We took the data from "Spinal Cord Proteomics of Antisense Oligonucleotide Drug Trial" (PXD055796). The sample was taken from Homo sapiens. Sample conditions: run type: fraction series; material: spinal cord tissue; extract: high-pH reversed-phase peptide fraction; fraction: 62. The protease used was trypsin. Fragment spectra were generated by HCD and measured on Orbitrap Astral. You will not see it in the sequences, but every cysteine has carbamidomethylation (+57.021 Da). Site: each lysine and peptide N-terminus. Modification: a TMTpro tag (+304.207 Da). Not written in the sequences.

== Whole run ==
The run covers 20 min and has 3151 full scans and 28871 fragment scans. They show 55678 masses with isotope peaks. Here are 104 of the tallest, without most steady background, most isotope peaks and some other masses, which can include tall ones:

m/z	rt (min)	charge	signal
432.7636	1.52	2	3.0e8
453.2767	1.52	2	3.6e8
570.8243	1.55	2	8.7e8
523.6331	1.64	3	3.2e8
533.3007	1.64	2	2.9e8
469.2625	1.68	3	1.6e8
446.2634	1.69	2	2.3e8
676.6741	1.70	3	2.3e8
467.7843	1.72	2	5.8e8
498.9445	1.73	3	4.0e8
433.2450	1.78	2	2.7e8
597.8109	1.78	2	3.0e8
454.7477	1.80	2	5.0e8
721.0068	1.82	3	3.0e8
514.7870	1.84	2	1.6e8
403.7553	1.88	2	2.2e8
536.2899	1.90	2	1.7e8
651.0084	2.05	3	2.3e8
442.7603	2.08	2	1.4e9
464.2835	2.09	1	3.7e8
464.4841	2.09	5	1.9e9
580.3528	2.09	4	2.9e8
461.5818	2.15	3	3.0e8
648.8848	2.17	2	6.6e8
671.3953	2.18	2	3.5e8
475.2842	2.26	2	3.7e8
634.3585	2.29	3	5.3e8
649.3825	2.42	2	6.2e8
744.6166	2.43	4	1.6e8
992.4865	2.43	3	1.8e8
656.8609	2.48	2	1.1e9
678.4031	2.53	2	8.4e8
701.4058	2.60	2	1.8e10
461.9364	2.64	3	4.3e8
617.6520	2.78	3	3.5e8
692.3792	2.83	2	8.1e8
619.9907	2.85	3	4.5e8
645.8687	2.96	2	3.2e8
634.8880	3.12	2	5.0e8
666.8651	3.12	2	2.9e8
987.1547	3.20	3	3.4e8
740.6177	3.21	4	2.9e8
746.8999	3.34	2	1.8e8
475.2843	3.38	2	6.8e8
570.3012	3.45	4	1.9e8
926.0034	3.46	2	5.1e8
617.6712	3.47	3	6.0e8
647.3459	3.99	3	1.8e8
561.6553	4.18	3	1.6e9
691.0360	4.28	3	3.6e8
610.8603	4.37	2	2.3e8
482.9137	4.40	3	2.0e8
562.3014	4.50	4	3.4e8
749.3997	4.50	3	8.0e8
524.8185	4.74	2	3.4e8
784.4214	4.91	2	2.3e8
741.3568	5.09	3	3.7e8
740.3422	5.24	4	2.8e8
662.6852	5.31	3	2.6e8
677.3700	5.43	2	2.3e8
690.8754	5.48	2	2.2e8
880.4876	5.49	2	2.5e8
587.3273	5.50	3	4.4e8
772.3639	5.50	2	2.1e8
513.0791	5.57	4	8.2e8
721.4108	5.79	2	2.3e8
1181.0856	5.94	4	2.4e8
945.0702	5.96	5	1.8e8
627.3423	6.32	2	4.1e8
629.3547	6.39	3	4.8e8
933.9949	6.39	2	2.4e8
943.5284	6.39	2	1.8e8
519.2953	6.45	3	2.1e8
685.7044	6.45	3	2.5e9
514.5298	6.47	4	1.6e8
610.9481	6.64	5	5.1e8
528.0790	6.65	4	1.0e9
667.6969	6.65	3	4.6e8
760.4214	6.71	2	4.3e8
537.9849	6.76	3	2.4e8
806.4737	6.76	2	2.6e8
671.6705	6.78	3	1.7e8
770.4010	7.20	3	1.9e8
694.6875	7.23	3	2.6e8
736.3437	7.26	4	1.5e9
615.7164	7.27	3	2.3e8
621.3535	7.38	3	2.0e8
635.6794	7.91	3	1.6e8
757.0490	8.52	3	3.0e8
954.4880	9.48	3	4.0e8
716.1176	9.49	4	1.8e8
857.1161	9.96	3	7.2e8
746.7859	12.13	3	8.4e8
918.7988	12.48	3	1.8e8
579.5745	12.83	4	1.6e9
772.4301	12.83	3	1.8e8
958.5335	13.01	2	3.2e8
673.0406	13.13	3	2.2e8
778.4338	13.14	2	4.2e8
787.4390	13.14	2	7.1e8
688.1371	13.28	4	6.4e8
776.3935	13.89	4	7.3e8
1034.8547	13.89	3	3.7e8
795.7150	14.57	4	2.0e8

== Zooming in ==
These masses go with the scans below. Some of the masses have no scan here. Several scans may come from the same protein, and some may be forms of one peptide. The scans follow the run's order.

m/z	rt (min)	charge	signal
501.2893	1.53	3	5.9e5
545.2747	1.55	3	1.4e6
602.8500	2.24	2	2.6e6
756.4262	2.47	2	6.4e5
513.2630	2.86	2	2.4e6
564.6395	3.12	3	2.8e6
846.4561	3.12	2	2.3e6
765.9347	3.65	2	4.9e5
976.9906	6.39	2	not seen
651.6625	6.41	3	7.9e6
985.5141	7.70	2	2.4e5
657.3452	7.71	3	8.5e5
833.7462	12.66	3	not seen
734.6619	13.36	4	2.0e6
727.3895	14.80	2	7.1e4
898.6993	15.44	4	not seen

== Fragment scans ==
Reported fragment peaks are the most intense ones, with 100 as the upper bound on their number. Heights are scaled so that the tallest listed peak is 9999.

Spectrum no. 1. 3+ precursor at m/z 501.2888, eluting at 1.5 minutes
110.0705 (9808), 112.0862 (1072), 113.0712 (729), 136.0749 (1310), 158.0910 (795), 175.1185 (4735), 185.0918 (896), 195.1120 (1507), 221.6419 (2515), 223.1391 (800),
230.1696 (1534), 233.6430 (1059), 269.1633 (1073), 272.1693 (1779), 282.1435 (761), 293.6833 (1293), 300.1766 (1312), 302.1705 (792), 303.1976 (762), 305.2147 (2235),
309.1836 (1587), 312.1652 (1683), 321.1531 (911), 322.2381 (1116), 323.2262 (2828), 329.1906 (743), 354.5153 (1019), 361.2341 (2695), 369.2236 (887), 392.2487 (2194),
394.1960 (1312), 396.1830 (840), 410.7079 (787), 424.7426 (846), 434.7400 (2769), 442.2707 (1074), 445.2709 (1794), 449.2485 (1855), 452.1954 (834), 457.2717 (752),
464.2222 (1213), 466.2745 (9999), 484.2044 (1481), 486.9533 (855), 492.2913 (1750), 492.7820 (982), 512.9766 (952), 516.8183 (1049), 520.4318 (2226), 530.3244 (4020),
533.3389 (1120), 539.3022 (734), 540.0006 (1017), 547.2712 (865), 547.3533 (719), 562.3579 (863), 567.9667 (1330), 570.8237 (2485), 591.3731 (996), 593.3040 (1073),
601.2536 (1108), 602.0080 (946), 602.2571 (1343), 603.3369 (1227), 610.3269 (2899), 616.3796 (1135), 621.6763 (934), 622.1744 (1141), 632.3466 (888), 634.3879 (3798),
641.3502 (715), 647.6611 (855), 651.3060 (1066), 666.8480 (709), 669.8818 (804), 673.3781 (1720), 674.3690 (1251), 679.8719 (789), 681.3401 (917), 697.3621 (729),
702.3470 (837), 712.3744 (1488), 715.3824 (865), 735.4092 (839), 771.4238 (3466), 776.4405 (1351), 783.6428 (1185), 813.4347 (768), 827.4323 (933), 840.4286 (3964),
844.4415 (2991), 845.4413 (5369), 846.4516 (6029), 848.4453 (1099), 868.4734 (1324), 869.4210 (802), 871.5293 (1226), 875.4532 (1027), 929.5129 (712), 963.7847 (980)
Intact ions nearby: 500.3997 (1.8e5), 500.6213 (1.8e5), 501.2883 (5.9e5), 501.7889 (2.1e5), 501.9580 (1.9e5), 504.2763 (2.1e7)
Matched peaks: {"175.1185": "y1 +R", "272.1693": "y2 +P", "369.2236": "y3 +P", "466.2745": "y4 +P", "233.6430": "y4 2+", "603.3369": "y5 +H", "302.1705": "y5 2+", "674.3690": "y6 +A", "771.4238": "y7 +P", "868.4734": "y8 +P", "434.7400": "y8 2+", "533.3389": "b2 +R[Deamidated]A", "634.3879": "b3 +T", "158.0910": "y1-NH3", "449.2485": "y4-NH3", "616.3796": "b3-H2O", "309.1836": "b3-NH3 2+", "110.0705": "immonium H", "112.0862": "immonium R-NH3", "305.2147": "whole tag"}
Matches:
- R[Deamidated]ATPPAHPPPR | strong, 90%

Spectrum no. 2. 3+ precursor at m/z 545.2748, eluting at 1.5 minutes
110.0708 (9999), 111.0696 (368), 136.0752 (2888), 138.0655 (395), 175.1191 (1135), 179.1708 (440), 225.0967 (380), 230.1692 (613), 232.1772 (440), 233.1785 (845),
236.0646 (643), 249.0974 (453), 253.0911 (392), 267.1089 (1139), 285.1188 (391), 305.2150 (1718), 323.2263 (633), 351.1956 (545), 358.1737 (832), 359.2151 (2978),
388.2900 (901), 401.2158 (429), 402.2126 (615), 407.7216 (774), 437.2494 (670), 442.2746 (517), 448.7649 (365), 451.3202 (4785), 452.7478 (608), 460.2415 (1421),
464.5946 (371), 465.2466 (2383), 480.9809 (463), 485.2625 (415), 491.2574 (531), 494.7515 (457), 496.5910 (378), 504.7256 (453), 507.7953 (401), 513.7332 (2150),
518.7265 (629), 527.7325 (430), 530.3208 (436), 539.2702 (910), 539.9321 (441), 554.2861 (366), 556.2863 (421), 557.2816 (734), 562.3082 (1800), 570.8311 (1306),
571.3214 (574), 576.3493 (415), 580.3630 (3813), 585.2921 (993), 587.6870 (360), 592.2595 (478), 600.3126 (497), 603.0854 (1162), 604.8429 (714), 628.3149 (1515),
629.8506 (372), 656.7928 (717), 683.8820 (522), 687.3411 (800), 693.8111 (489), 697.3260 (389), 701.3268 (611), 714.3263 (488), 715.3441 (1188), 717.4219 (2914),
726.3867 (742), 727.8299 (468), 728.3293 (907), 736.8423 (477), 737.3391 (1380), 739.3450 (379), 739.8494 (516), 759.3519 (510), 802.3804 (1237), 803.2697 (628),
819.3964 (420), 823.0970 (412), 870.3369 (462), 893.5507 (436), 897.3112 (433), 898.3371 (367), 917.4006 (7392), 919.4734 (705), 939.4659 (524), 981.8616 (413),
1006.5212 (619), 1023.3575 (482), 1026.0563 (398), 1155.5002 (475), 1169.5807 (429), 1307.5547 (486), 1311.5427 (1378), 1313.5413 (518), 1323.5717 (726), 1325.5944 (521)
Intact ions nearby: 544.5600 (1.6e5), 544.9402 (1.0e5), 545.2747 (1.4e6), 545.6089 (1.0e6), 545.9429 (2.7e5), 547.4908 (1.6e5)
Matched peaks: {"451.3202": "y1 +K", "580.3630": "y2 +E", "717.4219": "y3 +H", "359.2151": "y3 2+", "919.4734": "y5 +SD", "460.2415": "y5 2+", "1006.5212": "y6 +S", "1169.5807": "y7 +Y", "585.2921": "y7 2+", "465.2466": "b1 +C", "628.3149": "b2 +Y", "715.3441": "b3 +S", "802.3804": "b4 +S", "917.4006": "b5 +D", "527.7325": "b6 2+ +H", "592.2595": "b7 2+ +E", "407.7216": "y4-H2O 2+", "494.7515": "y6-H2O 2+", "697.3260": "b3-H2O", "518.7265": "b6-H2O 2+", "437.2494": "a1", "600.3126": "a2", "687.3411": "a3", "539.2702": "parent-H2O 3+", "225.0967": "DH-CO internal", "249.0974": "HE-H2O internal", "253.0911": "DH internal", "267.1089": "HE internal", "110.0708": "immonium H", "136.0752": "immonium Y", "305.2150": "whole tag"}
Matches:
- CYSSDHEK | very strong, 99%

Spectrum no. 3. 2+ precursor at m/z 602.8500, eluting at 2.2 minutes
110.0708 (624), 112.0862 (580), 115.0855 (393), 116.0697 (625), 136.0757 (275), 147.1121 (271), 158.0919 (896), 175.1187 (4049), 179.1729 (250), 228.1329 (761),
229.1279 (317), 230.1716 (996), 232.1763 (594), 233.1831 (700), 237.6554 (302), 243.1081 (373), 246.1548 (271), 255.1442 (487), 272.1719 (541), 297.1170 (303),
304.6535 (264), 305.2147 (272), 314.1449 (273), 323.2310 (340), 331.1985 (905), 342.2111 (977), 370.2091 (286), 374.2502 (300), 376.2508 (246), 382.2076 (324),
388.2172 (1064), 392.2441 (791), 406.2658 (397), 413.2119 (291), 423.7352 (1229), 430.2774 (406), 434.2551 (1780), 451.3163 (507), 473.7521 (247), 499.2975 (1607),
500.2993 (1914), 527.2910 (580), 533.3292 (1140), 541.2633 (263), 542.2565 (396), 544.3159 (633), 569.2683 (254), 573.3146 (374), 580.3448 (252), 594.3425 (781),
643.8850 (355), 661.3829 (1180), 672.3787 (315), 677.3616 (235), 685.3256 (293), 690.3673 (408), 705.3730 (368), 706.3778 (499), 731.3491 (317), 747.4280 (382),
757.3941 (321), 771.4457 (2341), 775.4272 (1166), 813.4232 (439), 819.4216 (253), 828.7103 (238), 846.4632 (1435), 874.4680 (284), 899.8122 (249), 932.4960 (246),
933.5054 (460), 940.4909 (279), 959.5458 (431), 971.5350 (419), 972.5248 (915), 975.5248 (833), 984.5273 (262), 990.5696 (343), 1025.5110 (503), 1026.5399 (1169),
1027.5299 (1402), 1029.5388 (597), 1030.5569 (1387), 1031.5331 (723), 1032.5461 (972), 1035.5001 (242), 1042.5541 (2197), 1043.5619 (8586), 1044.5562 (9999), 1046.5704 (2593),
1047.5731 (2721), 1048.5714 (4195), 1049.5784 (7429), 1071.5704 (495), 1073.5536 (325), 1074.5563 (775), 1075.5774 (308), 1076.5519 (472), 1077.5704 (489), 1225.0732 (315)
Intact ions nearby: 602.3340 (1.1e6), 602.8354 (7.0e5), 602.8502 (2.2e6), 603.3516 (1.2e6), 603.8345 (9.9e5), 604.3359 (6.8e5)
Matched peaks: {"175.1187": "y1 +R", "246.1548": "y2 +A", "430.2774": "y4 +AL", "544.3159": "y5 +N", "672.3787": "y6 +Q", "771.4457": "y7 +V", "434.2551": "b1 +E", "533.3292": "b2 +V", "661.3829": "b3 +Q", "775.4272": "b4 +N", "846.4632": "b5 +A", "959.5458": "b6 +L", "158.0919": "y1-NH3", "229.1279": "y2-NH3", "342.2111": "y3-NH3", "527.2910": "y5-NH3", "406.2658": "a1", "747.4280": "a4", "594.3425": "parent-NH3 2+", "112.0862": "immonium R-NH3", "305.2147": "whole tag"}
Matches:
- EVQNALAR | very strong, 99%

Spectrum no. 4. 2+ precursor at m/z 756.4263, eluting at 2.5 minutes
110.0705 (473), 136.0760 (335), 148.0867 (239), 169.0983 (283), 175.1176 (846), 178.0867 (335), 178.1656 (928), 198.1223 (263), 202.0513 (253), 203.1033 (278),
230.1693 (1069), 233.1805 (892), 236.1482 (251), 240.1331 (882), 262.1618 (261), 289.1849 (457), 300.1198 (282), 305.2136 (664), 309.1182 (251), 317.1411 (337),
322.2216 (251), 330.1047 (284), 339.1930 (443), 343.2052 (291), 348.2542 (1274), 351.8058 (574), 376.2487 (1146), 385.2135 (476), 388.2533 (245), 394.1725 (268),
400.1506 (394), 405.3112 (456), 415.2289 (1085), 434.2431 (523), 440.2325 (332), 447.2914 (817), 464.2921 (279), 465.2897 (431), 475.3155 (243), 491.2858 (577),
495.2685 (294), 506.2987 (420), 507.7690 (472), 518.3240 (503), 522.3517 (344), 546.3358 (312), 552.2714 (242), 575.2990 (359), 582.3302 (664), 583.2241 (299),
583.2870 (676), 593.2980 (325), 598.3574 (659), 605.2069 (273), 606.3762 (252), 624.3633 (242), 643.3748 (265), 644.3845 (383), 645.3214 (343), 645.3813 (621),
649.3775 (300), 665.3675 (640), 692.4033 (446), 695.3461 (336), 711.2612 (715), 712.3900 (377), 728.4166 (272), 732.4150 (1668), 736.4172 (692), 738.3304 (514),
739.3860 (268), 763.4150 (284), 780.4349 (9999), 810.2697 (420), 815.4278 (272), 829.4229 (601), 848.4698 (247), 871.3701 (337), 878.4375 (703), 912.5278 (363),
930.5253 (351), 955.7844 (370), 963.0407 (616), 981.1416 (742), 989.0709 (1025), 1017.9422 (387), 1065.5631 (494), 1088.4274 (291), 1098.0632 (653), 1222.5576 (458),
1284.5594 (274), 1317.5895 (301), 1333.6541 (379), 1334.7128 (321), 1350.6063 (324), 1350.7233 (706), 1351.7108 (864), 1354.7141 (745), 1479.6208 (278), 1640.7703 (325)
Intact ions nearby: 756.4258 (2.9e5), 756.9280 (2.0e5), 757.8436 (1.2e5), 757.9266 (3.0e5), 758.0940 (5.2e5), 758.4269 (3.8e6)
Matched peaks: {"175.1176": "y1 +R", "343.2052": "y3 +PA", "582.3302": "y6 +PAA", "780.4349": "y8 +PT", "1065.5631": "y11 +AVD", "376.2487": "b1 +A", "447.2914": "b2 +A", "518.3240": "b3 +A", "732.4150": "b5 +VD", "930.5253": "b7 +PT", "665.3675": "y7-H2O", "763.4150": "y8-NH3", "878.4375": "y9-NH3", "348.2542": "a1", "240.1331": "PAA internal", "305.2136": "whole tag"}
Matches:
- AAAVDPTPAAPAR | very strong, 99%

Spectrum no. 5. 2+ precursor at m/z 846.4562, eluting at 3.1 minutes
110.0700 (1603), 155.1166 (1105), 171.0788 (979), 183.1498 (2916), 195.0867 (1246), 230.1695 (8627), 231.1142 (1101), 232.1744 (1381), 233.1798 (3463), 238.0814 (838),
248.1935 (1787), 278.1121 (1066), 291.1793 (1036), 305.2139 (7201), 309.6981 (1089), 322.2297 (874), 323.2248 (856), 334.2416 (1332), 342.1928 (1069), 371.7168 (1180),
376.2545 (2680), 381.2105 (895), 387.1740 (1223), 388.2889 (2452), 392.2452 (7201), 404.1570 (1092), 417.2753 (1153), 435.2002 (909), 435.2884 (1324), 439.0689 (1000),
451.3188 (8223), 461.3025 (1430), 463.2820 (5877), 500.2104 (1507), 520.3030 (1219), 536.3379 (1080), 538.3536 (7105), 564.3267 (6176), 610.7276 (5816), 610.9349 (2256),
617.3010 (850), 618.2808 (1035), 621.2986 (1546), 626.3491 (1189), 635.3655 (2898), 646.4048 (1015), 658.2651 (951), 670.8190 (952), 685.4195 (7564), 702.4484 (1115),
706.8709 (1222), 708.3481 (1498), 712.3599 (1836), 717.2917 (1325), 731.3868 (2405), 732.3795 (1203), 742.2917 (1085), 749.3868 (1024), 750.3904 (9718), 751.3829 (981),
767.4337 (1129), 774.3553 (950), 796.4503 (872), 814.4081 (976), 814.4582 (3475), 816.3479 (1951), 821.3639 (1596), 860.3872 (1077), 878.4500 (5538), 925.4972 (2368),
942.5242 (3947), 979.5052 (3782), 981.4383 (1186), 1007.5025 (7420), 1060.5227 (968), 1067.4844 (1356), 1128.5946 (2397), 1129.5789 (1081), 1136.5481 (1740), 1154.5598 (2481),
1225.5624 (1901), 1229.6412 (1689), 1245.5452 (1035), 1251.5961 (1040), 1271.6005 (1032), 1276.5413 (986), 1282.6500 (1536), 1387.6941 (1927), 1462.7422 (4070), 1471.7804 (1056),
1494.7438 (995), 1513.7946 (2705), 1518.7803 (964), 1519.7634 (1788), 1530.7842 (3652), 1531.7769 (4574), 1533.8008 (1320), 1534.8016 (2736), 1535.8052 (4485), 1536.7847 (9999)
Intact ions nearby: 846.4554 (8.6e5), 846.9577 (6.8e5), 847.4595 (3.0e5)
Matched peaks: {"451.3188": "y1 +K", "538.3536": "y2 +S", "685.4195": "y3 +F", "814.4582": "y4 +E", "942.5242": "y5 +Q", "1128.5946": "y7 +AD", "1229.6412": "y8 +T", "392.2452": "b1 +S", "463.2820": "b2 +A", "564.3267": "b3 +T", "635.3655": "b4 +A", "750.3904": "b5 +D", "878.4500": "b6 +Q", "1007.5025": "b7 +E", "1154.5598": "b8 +F", "796.4503": "y4-H2O", "925.4972": "y5-NH3", "1282.6500": "y9-H2O", "732.3795": "b5-H2O", "1136.5481": "b8-H2O", "435.2884": "a2", "536.3379": "a3", "979.5052": "a7", "305.2139": "whole tag"}
Matches:
- SATADQEFSK | very strong, 99%

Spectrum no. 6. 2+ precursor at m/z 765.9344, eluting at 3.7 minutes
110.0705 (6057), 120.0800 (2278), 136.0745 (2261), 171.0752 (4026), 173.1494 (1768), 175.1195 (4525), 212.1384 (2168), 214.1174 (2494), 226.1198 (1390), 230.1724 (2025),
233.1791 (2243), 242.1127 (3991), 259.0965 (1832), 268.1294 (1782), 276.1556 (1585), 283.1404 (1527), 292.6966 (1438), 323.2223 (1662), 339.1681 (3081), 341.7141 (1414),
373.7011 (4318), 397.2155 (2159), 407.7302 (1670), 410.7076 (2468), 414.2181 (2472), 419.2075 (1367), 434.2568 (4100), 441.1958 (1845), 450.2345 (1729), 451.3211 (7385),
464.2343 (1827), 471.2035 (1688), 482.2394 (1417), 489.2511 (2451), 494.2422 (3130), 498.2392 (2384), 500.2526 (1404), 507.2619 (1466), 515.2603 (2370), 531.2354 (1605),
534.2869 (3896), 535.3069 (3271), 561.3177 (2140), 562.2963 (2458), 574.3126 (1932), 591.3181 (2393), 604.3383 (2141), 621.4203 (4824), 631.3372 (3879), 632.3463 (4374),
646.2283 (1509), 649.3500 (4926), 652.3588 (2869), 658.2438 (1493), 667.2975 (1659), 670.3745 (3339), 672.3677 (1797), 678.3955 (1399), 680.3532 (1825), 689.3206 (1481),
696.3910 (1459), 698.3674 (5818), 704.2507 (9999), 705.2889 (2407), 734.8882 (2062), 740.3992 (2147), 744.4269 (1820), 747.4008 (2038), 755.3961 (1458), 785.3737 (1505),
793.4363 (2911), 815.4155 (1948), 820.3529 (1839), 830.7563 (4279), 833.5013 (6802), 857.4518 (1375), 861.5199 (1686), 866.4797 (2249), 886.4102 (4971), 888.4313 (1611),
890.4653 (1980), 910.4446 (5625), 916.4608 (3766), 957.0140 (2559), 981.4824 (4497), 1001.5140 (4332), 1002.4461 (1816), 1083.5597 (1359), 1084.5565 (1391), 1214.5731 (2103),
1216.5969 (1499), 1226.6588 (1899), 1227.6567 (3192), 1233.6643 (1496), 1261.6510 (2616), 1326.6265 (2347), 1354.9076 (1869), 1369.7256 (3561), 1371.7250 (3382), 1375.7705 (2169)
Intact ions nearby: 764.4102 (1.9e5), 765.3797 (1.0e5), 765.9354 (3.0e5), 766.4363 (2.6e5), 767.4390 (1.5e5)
Matched peaks: {"451.3211": "y1 +K", "621.4203": "y3 +AV", "833.5013": "y5 +PD", "434.2568": "b1 +E", "535.3069": "b2 +T", "698.3674": "b3 +Y", "910.4446": "b5 +PD", "981.4824": "b6 +A", "680.3532": "b3-H2O", "670.3745": "a3", "136.0745": "immonium Y"}
Matches:
- ETYPDAVK | very strong, 98%

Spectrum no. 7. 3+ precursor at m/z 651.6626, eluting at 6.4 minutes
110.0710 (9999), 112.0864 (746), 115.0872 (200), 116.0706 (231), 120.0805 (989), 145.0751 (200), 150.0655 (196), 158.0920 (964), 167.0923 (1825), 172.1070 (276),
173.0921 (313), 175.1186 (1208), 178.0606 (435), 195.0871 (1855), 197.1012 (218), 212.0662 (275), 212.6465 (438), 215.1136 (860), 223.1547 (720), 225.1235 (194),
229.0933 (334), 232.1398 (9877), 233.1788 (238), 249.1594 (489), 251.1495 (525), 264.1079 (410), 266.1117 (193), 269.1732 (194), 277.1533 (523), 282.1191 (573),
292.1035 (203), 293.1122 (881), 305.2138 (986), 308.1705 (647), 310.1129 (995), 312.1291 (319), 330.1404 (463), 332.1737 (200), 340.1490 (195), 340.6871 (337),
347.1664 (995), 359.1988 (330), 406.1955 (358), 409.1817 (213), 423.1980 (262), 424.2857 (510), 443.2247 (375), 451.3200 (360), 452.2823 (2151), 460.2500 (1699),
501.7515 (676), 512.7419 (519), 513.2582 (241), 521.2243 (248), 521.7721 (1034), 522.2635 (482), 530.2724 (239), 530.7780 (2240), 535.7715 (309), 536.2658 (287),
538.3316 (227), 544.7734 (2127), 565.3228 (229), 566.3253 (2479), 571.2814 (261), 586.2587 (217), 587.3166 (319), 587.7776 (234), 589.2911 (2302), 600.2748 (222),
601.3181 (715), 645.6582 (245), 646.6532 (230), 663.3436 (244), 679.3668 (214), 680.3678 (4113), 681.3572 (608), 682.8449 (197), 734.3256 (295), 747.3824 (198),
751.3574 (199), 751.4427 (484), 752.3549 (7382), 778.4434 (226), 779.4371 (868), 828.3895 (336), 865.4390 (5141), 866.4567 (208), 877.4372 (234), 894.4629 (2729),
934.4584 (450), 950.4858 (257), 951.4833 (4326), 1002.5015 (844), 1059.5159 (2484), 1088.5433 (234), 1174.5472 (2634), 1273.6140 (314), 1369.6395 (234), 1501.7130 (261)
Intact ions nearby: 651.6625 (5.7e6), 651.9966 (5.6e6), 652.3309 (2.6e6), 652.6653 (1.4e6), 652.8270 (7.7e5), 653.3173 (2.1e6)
Matched peaks: {"175.1186": "y1 +R", "232.1398": "y2 +G", "347.1664": "y3 +D", "460.2500": "y4 +L", "589.2911": "y5 +E", "752.3549": "y6 +Y", "865.4390": "y7 +L", "1002.5015": "y8 +H", "501.7515": "y8 2+", "1059.5159": "y9 +G", "1174.5472": "y10 +D", "587.7776": "y10 2+", "1273.6140": "y11 +V", "1501.7130": "y13 +NN", "751.3574": "y13 2+", "452.2823": "b1 +F", "566.3253": "b2 +N", "680.3678": "b3 +N", "779.4371": "b4 +V", "894.4629": "b5 +D", "951.4833": "b6 +G", "1088.5433": "b7 +H", "544.7734": "b7 2+", "601.3181": "b8 2+ +L", "682.8449": "b9 2+ +Y", "158.0920": "y1-NH3", "215.1136": "y2-NH3", "330.1404": "y3-NH3", "443.2247": "y4-NH3", "571.2814": "y5-H2O", "1369.6395": "y12-H2O", "663.3436": "b3-NH3", "877.4372": "b5-NH3", "934.4584": "b6-NH3", "535.7715": "b7-H2O 2+", "536.2658": "b7-NH3 2+", "424.2857": "a1", "538.3316": "a2", "751.4427": "a4", "645.6582": "parent-H2O 3+", "167.0923": "GH-CO internal", "195.0871": "GH internal", "223.1547": "HL-CO internal", "229.0933": "NN internal", "249.1594": "LY-CO internal", "251.1495": "HL internal", "277.1533": "LY internal", "293.1122": "YE internal", "308.1705": "GHL internal", "310.1129": "DGH internal", "406.1955": "LYE internal", "409.1817": "VDGH internal", "423.1980": "DGHL internal", "521.2243": "YELD internal", "110.0710": "immonium H", "112.0864": "immonium R-NH3", "120.0805": "immonium F", "305.2138": "whole tag"}
Matches:
- FNNVDGHLYELDGR | very strong, 99%

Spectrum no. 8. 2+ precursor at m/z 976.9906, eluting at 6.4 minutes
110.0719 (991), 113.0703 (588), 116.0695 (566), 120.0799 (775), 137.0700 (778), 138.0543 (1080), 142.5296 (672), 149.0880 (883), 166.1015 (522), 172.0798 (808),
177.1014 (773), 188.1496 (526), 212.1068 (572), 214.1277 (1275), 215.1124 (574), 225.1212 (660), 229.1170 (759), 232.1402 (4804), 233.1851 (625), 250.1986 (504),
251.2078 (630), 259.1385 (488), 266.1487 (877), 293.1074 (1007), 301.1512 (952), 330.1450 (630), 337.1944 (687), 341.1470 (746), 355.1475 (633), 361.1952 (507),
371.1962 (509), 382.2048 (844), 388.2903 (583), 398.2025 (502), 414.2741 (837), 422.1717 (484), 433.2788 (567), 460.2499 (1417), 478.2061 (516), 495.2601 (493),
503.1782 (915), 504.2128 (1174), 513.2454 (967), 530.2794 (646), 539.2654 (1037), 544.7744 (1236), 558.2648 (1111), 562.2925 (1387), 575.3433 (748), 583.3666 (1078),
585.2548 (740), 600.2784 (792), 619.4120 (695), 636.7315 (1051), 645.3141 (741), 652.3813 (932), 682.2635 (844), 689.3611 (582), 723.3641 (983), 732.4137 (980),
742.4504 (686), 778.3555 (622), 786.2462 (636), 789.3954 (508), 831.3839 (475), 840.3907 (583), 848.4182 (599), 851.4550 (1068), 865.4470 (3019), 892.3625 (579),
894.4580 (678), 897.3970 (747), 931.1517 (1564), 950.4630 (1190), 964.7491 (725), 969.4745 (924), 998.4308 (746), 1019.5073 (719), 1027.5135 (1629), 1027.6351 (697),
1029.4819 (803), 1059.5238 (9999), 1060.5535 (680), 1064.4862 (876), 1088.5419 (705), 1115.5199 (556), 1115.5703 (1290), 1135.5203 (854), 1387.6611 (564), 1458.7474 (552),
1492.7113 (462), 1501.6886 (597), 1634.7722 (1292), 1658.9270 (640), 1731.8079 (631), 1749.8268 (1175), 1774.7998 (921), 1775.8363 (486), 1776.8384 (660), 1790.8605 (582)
Same neutral mass as scan 7, at another charge and at about the same time. Shared peaks include scan 7's b5, b7, b7 2+, y2, y4, y7, y9 and y13.
Matched peaks: {"232.1402": "y2 +GR", "460.2499": "y4 +LD", "865.4470": "y7 +LYE", "1059.5238": "y9 +GH", "1387.6611": "y12 +NVD", "1501.6886": "y13 +N", "894.4580": "b5", "1088.5419": "b7 +GH", "544.7744": "b7 2+", "214.1277": "y2-H2O", "215.1124": "y2-NH3", "330.1450": "y3-NH3", "848.4182": "y7-NH3", "652.3813": "a3", "1060.5535": "a7", "110.0719": "immonium H", "120.0799": "immonium F"}
Matches:
- FNNVDGHLYELDGR | moderate, 70%

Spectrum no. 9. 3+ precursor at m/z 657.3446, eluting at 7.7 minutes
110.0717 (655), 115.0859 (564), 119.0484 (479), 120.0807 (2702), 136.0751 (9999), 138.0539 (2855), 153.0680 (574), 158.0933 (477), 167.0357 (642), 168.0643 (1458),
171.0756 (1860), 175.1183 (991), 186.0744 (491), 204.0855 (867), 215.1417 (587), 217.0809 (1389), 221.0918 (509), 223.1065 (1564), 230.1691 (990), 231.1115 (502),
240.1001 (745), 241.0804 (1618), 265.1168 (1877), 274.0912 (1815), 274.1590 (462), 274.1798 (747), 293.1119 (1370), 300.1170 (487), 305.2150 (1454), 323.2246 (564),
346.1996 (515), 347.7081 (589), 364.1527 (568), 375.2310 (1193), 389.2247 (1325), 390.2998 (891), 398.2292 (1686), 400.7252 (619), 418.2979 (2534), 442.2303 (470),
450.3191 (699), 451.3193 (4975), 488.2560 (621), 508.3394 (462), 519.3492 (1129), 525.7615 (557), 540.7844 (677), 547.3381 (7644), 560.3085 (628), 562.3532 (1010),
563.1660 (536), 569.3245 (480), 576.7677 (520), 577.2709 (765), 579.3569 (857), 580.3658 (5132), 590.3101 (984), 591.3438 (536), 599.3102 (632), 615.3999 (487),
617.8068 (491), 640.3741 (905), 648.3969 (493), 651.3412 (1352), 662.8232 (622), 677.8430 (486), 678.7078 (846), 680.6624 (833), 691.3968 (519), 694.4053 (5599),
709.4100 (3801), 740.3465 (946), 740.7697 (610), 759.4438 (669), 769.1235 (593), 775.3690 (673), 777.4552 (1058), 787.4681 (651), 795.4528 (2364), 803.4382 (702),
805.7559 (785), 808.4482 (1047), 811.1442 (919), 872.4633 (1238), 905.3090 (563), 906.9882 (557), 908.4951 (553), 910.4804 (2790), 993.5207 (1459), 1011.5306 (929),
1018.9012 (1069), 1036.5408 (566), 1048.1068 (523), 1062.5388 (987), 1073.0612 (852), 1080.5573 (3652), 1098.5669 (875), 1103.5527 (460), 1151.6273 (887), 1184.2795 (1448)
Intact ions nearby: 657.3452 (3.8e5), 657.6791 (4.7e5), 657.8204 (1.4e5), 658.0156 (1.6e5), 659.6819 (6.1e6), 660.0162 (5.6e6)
Matched peaks: {"451.3193": "y1 +K", "580.3658": "y2 +E", "709.4100": "y3 +E", "872.4633": "y4 +Y", "418.2979": "b1 +L", "547.3381": "b2 +E", "694.4053": "b3 +F", "795.4528": "b4 +T", "910.4804": "b5 +D", "1011.5306": "b6 +T", "1098.5669": "b7 +S", "562.3532": "y2-H2O", "691.3968": "y3-H2O", "346.1996": "y3-H2O 2+", "777.4552": "b4-H2O", "993.5207": "b6-H2O", "1080.5573": "b7-H2O", "390.2998": "a1", "519.3492": "a2", "651.3412": "parent-H2O 3+", "217.0809": "TD internal", "265.1168": "YE-CO internal", "293.1119": "YE internal", "364.1527": "FTD internal", "120.0807": "immonium F", "136.0751": "immonium Y", "305.2150": "whole tag"}
Matches:
- LEFTDTSYEEK | very strong, 99%

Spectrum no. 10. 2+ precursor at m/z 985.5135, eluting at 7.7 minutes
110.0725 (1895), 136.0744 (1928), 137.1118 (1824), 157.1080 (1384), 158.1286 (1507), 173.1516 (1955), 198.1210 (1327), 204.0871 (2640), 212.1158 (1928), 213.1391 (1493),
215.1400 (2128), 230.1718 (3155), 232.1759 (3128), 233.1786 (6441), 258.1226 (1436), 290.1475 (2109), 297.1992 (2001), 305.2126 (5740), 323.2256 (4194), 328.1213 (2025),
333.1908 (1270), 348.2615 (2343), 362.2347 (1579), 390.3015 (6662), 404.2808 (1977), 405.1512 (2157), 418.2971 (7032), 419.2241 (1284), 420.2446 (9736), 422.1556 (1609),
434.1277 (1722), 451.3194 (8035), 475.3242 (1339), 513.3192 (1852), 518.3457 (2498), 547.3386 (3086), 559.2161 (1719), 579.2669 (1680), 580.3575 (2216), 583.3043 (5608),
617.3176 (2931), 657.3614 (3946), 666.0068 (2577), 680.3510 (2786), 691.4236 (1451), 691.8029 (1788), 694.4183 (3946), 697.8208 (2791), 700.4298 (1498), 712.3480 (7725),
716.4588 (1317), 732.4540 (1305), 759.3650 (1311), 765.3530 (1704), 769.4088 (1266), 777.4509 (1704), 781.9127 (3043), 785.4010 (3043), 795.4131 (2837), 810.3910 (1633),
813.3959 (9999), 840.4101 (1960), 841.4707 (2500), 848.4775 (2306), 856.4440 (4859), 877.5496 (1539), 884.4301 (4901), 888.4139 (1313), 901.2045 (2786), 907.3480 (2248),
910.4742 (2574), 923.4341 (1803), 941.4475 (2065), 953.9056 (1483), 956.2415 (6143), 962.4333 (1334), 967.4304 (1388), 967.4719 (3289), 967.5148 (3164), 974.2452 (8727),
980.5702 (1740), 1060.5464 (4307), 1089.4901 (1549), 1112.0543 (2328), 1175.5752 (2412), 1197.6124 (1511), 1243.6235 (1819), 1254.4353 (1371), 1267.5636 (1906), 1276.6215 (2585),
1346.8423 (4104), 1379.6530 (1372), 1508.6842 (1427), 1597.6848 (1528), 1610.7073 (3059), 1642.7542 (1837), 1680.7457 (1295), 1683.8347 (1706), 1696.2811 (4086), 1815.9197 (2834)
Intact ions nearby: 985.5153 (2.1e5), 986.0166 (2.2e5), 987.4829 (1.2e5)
The same neutral mass as scan 9, in a different charge state and at about the same time. Recurring here: that scan's b1, b2, b5, y1 and y2.
Matched peaks: {"451.3194": "y1 +K", "580.3575": "y2 +E", "1060.5464": "y6", "1175.5752": "y7 +D", "1276.6215": "y8 +T", "712.3480": "y9 2+ +F", "418.2971": "b1 +L", "547.3386": "b2 +E", "910.4742": "b5 +FTD", "777.4509": "b4-H2O", "1243.6235": "b8-H2O", "390.3015": "a1", "422.1556": "YEE internal", "136.0744": "immonium Y", "305.2126": "whole tag"}
Matches:
- LEFTDTSYEEK | very strong, 99%

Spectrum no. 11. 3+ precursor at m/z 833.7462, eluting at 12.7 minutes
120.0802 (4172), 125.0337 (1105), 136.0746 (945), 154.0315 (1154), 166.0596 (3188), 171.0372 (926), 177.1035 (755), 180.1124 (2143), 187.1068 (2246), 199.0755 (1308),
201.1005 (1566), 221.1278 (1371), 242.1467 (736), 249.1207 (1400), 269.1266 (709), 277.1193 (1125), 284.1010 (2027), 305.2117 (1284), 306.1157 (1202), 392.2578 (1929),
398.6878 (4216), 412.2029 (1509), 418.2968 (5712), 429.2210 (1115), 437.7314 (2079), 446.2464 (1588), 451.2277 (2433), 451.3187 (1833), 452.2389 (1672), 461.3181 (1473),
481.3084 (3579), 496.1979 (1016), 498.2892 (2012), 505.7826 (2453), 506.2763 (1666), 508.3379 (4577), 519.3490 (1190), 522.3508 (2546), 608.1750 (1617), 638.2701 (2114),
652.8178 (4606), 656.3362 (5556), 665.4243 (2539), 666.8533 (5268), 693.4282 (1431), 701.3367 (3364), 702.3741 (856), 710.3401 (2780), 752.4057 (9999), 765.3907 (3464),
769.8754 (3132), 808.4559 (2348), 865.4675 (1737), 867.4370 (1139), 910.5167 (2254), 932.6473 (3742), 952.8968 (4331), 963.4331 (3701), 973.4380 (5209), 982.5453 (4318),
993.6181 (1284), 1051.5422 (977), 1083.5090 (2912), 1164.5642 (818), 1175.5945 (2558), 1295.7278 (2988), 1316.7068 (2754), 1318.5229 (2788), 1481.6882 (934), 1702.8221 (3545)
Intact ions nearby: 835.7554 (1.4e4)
Matched peaks: {"451.3187": "y1 +K", "508.3379": "y2 +G", "752.4057": "y4 +ED", "867.4370": "y5 +D", "1083.5090": "y7 +SE", "418.2968": "b1 +L", "693.4282": "b3 +QF", "808.4559": "b4 +D", "1164.5642": "y8-H2O", "665.4243": "a3", "120.0802": "immonium F", "305.2117": "whole tag"}
Matches:
- LQFDTFEMVSEDEDGK as its M+1 isotope | very strong, 99%

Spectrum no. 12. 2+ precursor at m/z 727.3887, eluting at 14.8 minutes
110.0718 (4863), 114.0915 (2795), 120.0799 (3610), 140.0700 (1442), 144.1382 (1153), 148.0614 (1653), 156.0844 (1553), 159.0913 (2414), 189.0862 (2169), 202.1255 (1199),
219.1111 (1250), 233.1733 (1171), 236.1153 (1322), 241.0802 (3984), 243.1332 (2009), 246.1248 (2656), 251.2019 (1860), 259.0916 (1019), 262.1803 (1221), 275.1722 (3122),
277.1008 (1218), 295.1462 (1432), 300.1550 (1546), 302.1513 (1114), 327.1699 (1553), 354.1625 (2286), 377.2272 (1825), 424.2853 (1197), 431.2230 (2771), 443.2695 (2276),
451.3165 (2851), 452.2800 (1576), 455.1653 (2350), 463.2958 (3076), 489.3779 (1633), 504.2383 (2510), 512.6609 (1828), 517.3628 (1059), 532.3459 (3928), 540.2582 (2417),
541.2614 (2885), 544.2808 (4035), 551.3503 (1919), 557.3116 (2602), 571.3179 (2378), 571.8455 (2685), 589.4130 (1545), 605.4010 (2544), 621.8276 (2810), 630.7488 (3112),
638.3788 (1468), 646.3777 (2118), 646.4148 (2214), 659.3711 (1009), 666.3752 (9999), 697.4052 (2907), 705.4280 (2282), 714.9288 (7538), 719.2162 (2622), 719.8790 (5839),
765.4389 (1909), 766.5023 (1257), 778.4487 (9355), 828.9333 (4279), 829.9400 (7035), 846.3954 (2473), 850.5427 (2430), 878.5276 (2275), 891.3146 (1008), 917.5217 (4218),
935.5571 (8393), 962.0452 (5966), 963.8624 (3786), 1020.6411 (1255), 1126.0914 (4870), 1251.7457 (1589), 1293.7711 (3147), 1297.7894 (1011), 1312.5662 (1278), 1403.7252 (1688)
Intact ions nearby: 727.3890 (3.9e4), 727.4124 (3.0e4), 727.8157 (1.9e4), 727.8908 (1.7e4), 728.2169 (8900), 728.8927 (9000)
Matched peaks: {"148.0614": "y1 +E", "277.1008": "y2 +E", "452.2800": "b1 +F", "551.3503": "b2 +V", "666.3752": "b3 +D", "765.4389": "b4 +V", "878.5276": "b5 +L", "935.5571": "b6 +G", "259.0916": "y2-H2O", "424.2853": "a1", "638.3788": "a3", "120.0799": "immonium F"}
Matches:
- FVDVLGLEEE | very strong, 99%

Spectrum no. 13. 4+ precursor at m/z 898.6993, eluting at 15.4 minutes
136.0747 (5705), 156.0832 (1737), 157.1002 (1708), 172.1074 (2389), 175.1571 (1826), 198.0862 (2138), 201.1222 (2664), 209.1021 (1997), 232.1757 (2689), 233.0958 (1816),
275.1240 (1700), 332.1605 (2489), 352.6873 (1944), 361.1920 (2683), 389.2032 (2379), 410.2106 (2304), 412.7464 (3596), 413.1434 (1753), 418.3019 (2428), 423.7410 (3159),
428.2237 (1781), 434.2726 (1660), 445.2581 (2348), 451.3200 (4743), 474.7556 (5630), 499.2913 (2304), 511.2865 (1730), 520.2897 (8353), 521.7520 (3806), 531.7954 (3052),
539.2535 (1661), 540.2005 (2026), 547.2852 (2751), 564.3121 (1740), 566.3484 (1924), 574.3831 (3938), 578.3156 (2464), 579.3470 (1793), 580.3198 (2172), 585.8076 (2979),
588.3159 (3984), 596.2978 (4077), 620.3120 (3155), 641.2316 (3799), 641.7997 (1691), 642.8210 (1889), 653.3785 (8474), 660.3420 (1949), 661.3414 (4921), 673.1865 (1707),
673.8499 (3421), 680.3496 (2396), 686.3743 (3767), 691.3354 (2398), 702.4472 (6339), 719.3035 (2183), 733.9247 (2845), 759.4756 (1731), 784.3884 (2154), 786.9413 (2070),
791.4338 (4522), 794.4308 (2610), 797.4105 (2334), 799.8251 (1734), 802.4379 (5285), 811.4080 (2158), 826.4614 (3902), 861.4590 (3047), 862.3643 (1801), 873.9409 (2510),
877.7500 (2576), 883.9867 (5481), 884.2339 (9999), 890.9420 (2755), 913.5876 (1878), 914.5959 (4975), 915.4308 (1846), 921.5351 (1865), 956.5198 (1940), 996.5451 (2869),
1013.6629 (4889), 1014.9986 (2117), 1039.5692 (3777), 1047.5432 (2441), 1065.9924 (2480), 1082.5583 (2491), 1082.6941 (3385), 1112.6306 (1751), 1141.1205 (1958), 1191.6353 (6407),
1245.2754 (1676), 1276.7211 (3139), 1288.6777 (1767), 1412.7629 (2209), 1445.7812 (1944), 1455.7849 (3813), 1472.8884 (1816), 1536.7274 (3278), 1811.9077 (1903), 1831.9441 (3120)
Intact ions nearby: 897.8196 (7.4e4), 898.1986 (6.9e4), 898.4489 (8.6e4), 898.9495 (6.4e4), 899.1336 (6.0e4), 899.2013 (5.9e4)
Matched peaks: {"451.3200": "y1 +K", "566.3484": "y2 +D", "653.3785": "y3 +S", "1014.9986": "y16 2+", "802.4379": "b6-H2O"}
Matches:
- QSGGSVGALEELENAFSLAEESCPGISDK as its M+2 isotope | weak, 60%

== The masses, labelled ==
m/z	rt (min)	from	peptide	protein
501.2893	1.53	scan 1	R[Deamidated]ATPPAHPPPR	ATAT1
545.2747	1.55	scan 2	CYSSDHEK	GSTM3
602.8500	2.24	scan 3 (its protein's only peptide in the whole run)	EVQNALAR	ABCB9 (rests on one peptide)
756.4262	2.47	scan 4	AAAVDPTPAAPAR	ATAT1
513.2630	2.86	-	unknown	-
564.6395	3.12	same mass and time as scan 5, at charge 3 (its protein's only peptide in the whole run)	SATADQEFSK	PANK4 (rests on one peptide)
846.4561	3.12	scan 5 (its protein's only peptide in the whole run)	SATADQEFSK	PANK4 (rests on one peptide)
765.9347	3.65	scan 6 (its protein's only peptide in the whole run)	ETYPDAVK	NSMCE1 (rests on one peptide)
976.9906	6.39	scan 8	FNNVDGHLYELDGR (uncertain)	UCHL1, if the peptide is right
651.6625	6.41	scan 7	FNNVDGHLYELDGR	UCHL1
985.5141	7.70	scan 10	LEFTDTSYEEK	GSTM3
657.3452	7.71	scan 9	LEFTDTSYEEK	GSTM3
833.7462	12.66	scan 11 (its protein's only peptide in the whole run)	LQFDTFEMVSEDEDGK as its M+1 isotope	BIRC6 (rests on one peptide)
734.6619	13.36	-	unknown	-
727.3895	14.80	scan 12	FVDVLGLEEE	UCHL1
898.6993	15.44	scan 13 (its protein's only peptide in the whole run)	QSGGSVGALEELENAFSLAEESCPGISDK as its M+2 isotope (uncertain)	STK25, if the peptide is right (rests on one peptide)

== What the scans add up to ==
- Scans 1 and 4: 2 peptides of Alpha-tubulin N-acetyltransferase 1 (ATAT1, Q5SQI0). These scans cover residues 209-221 and 259-269 of its 421 residues.
- Scans 2, 9 and 10: 2 peptides of Glutathione S-transferase Mu 3 (GSTM3, P21266). These scans cover residues 25-35 and 119-126 of its 225 residues.
- Scans 7 and 12: 2 peptides of Ubiquitin carboxyl-terminal hydrolase isozyme L1 (UCHL1, P09936). These scans cover residues 28-37 and 165-178 of its 223 residues. Scan 8 may belong here too.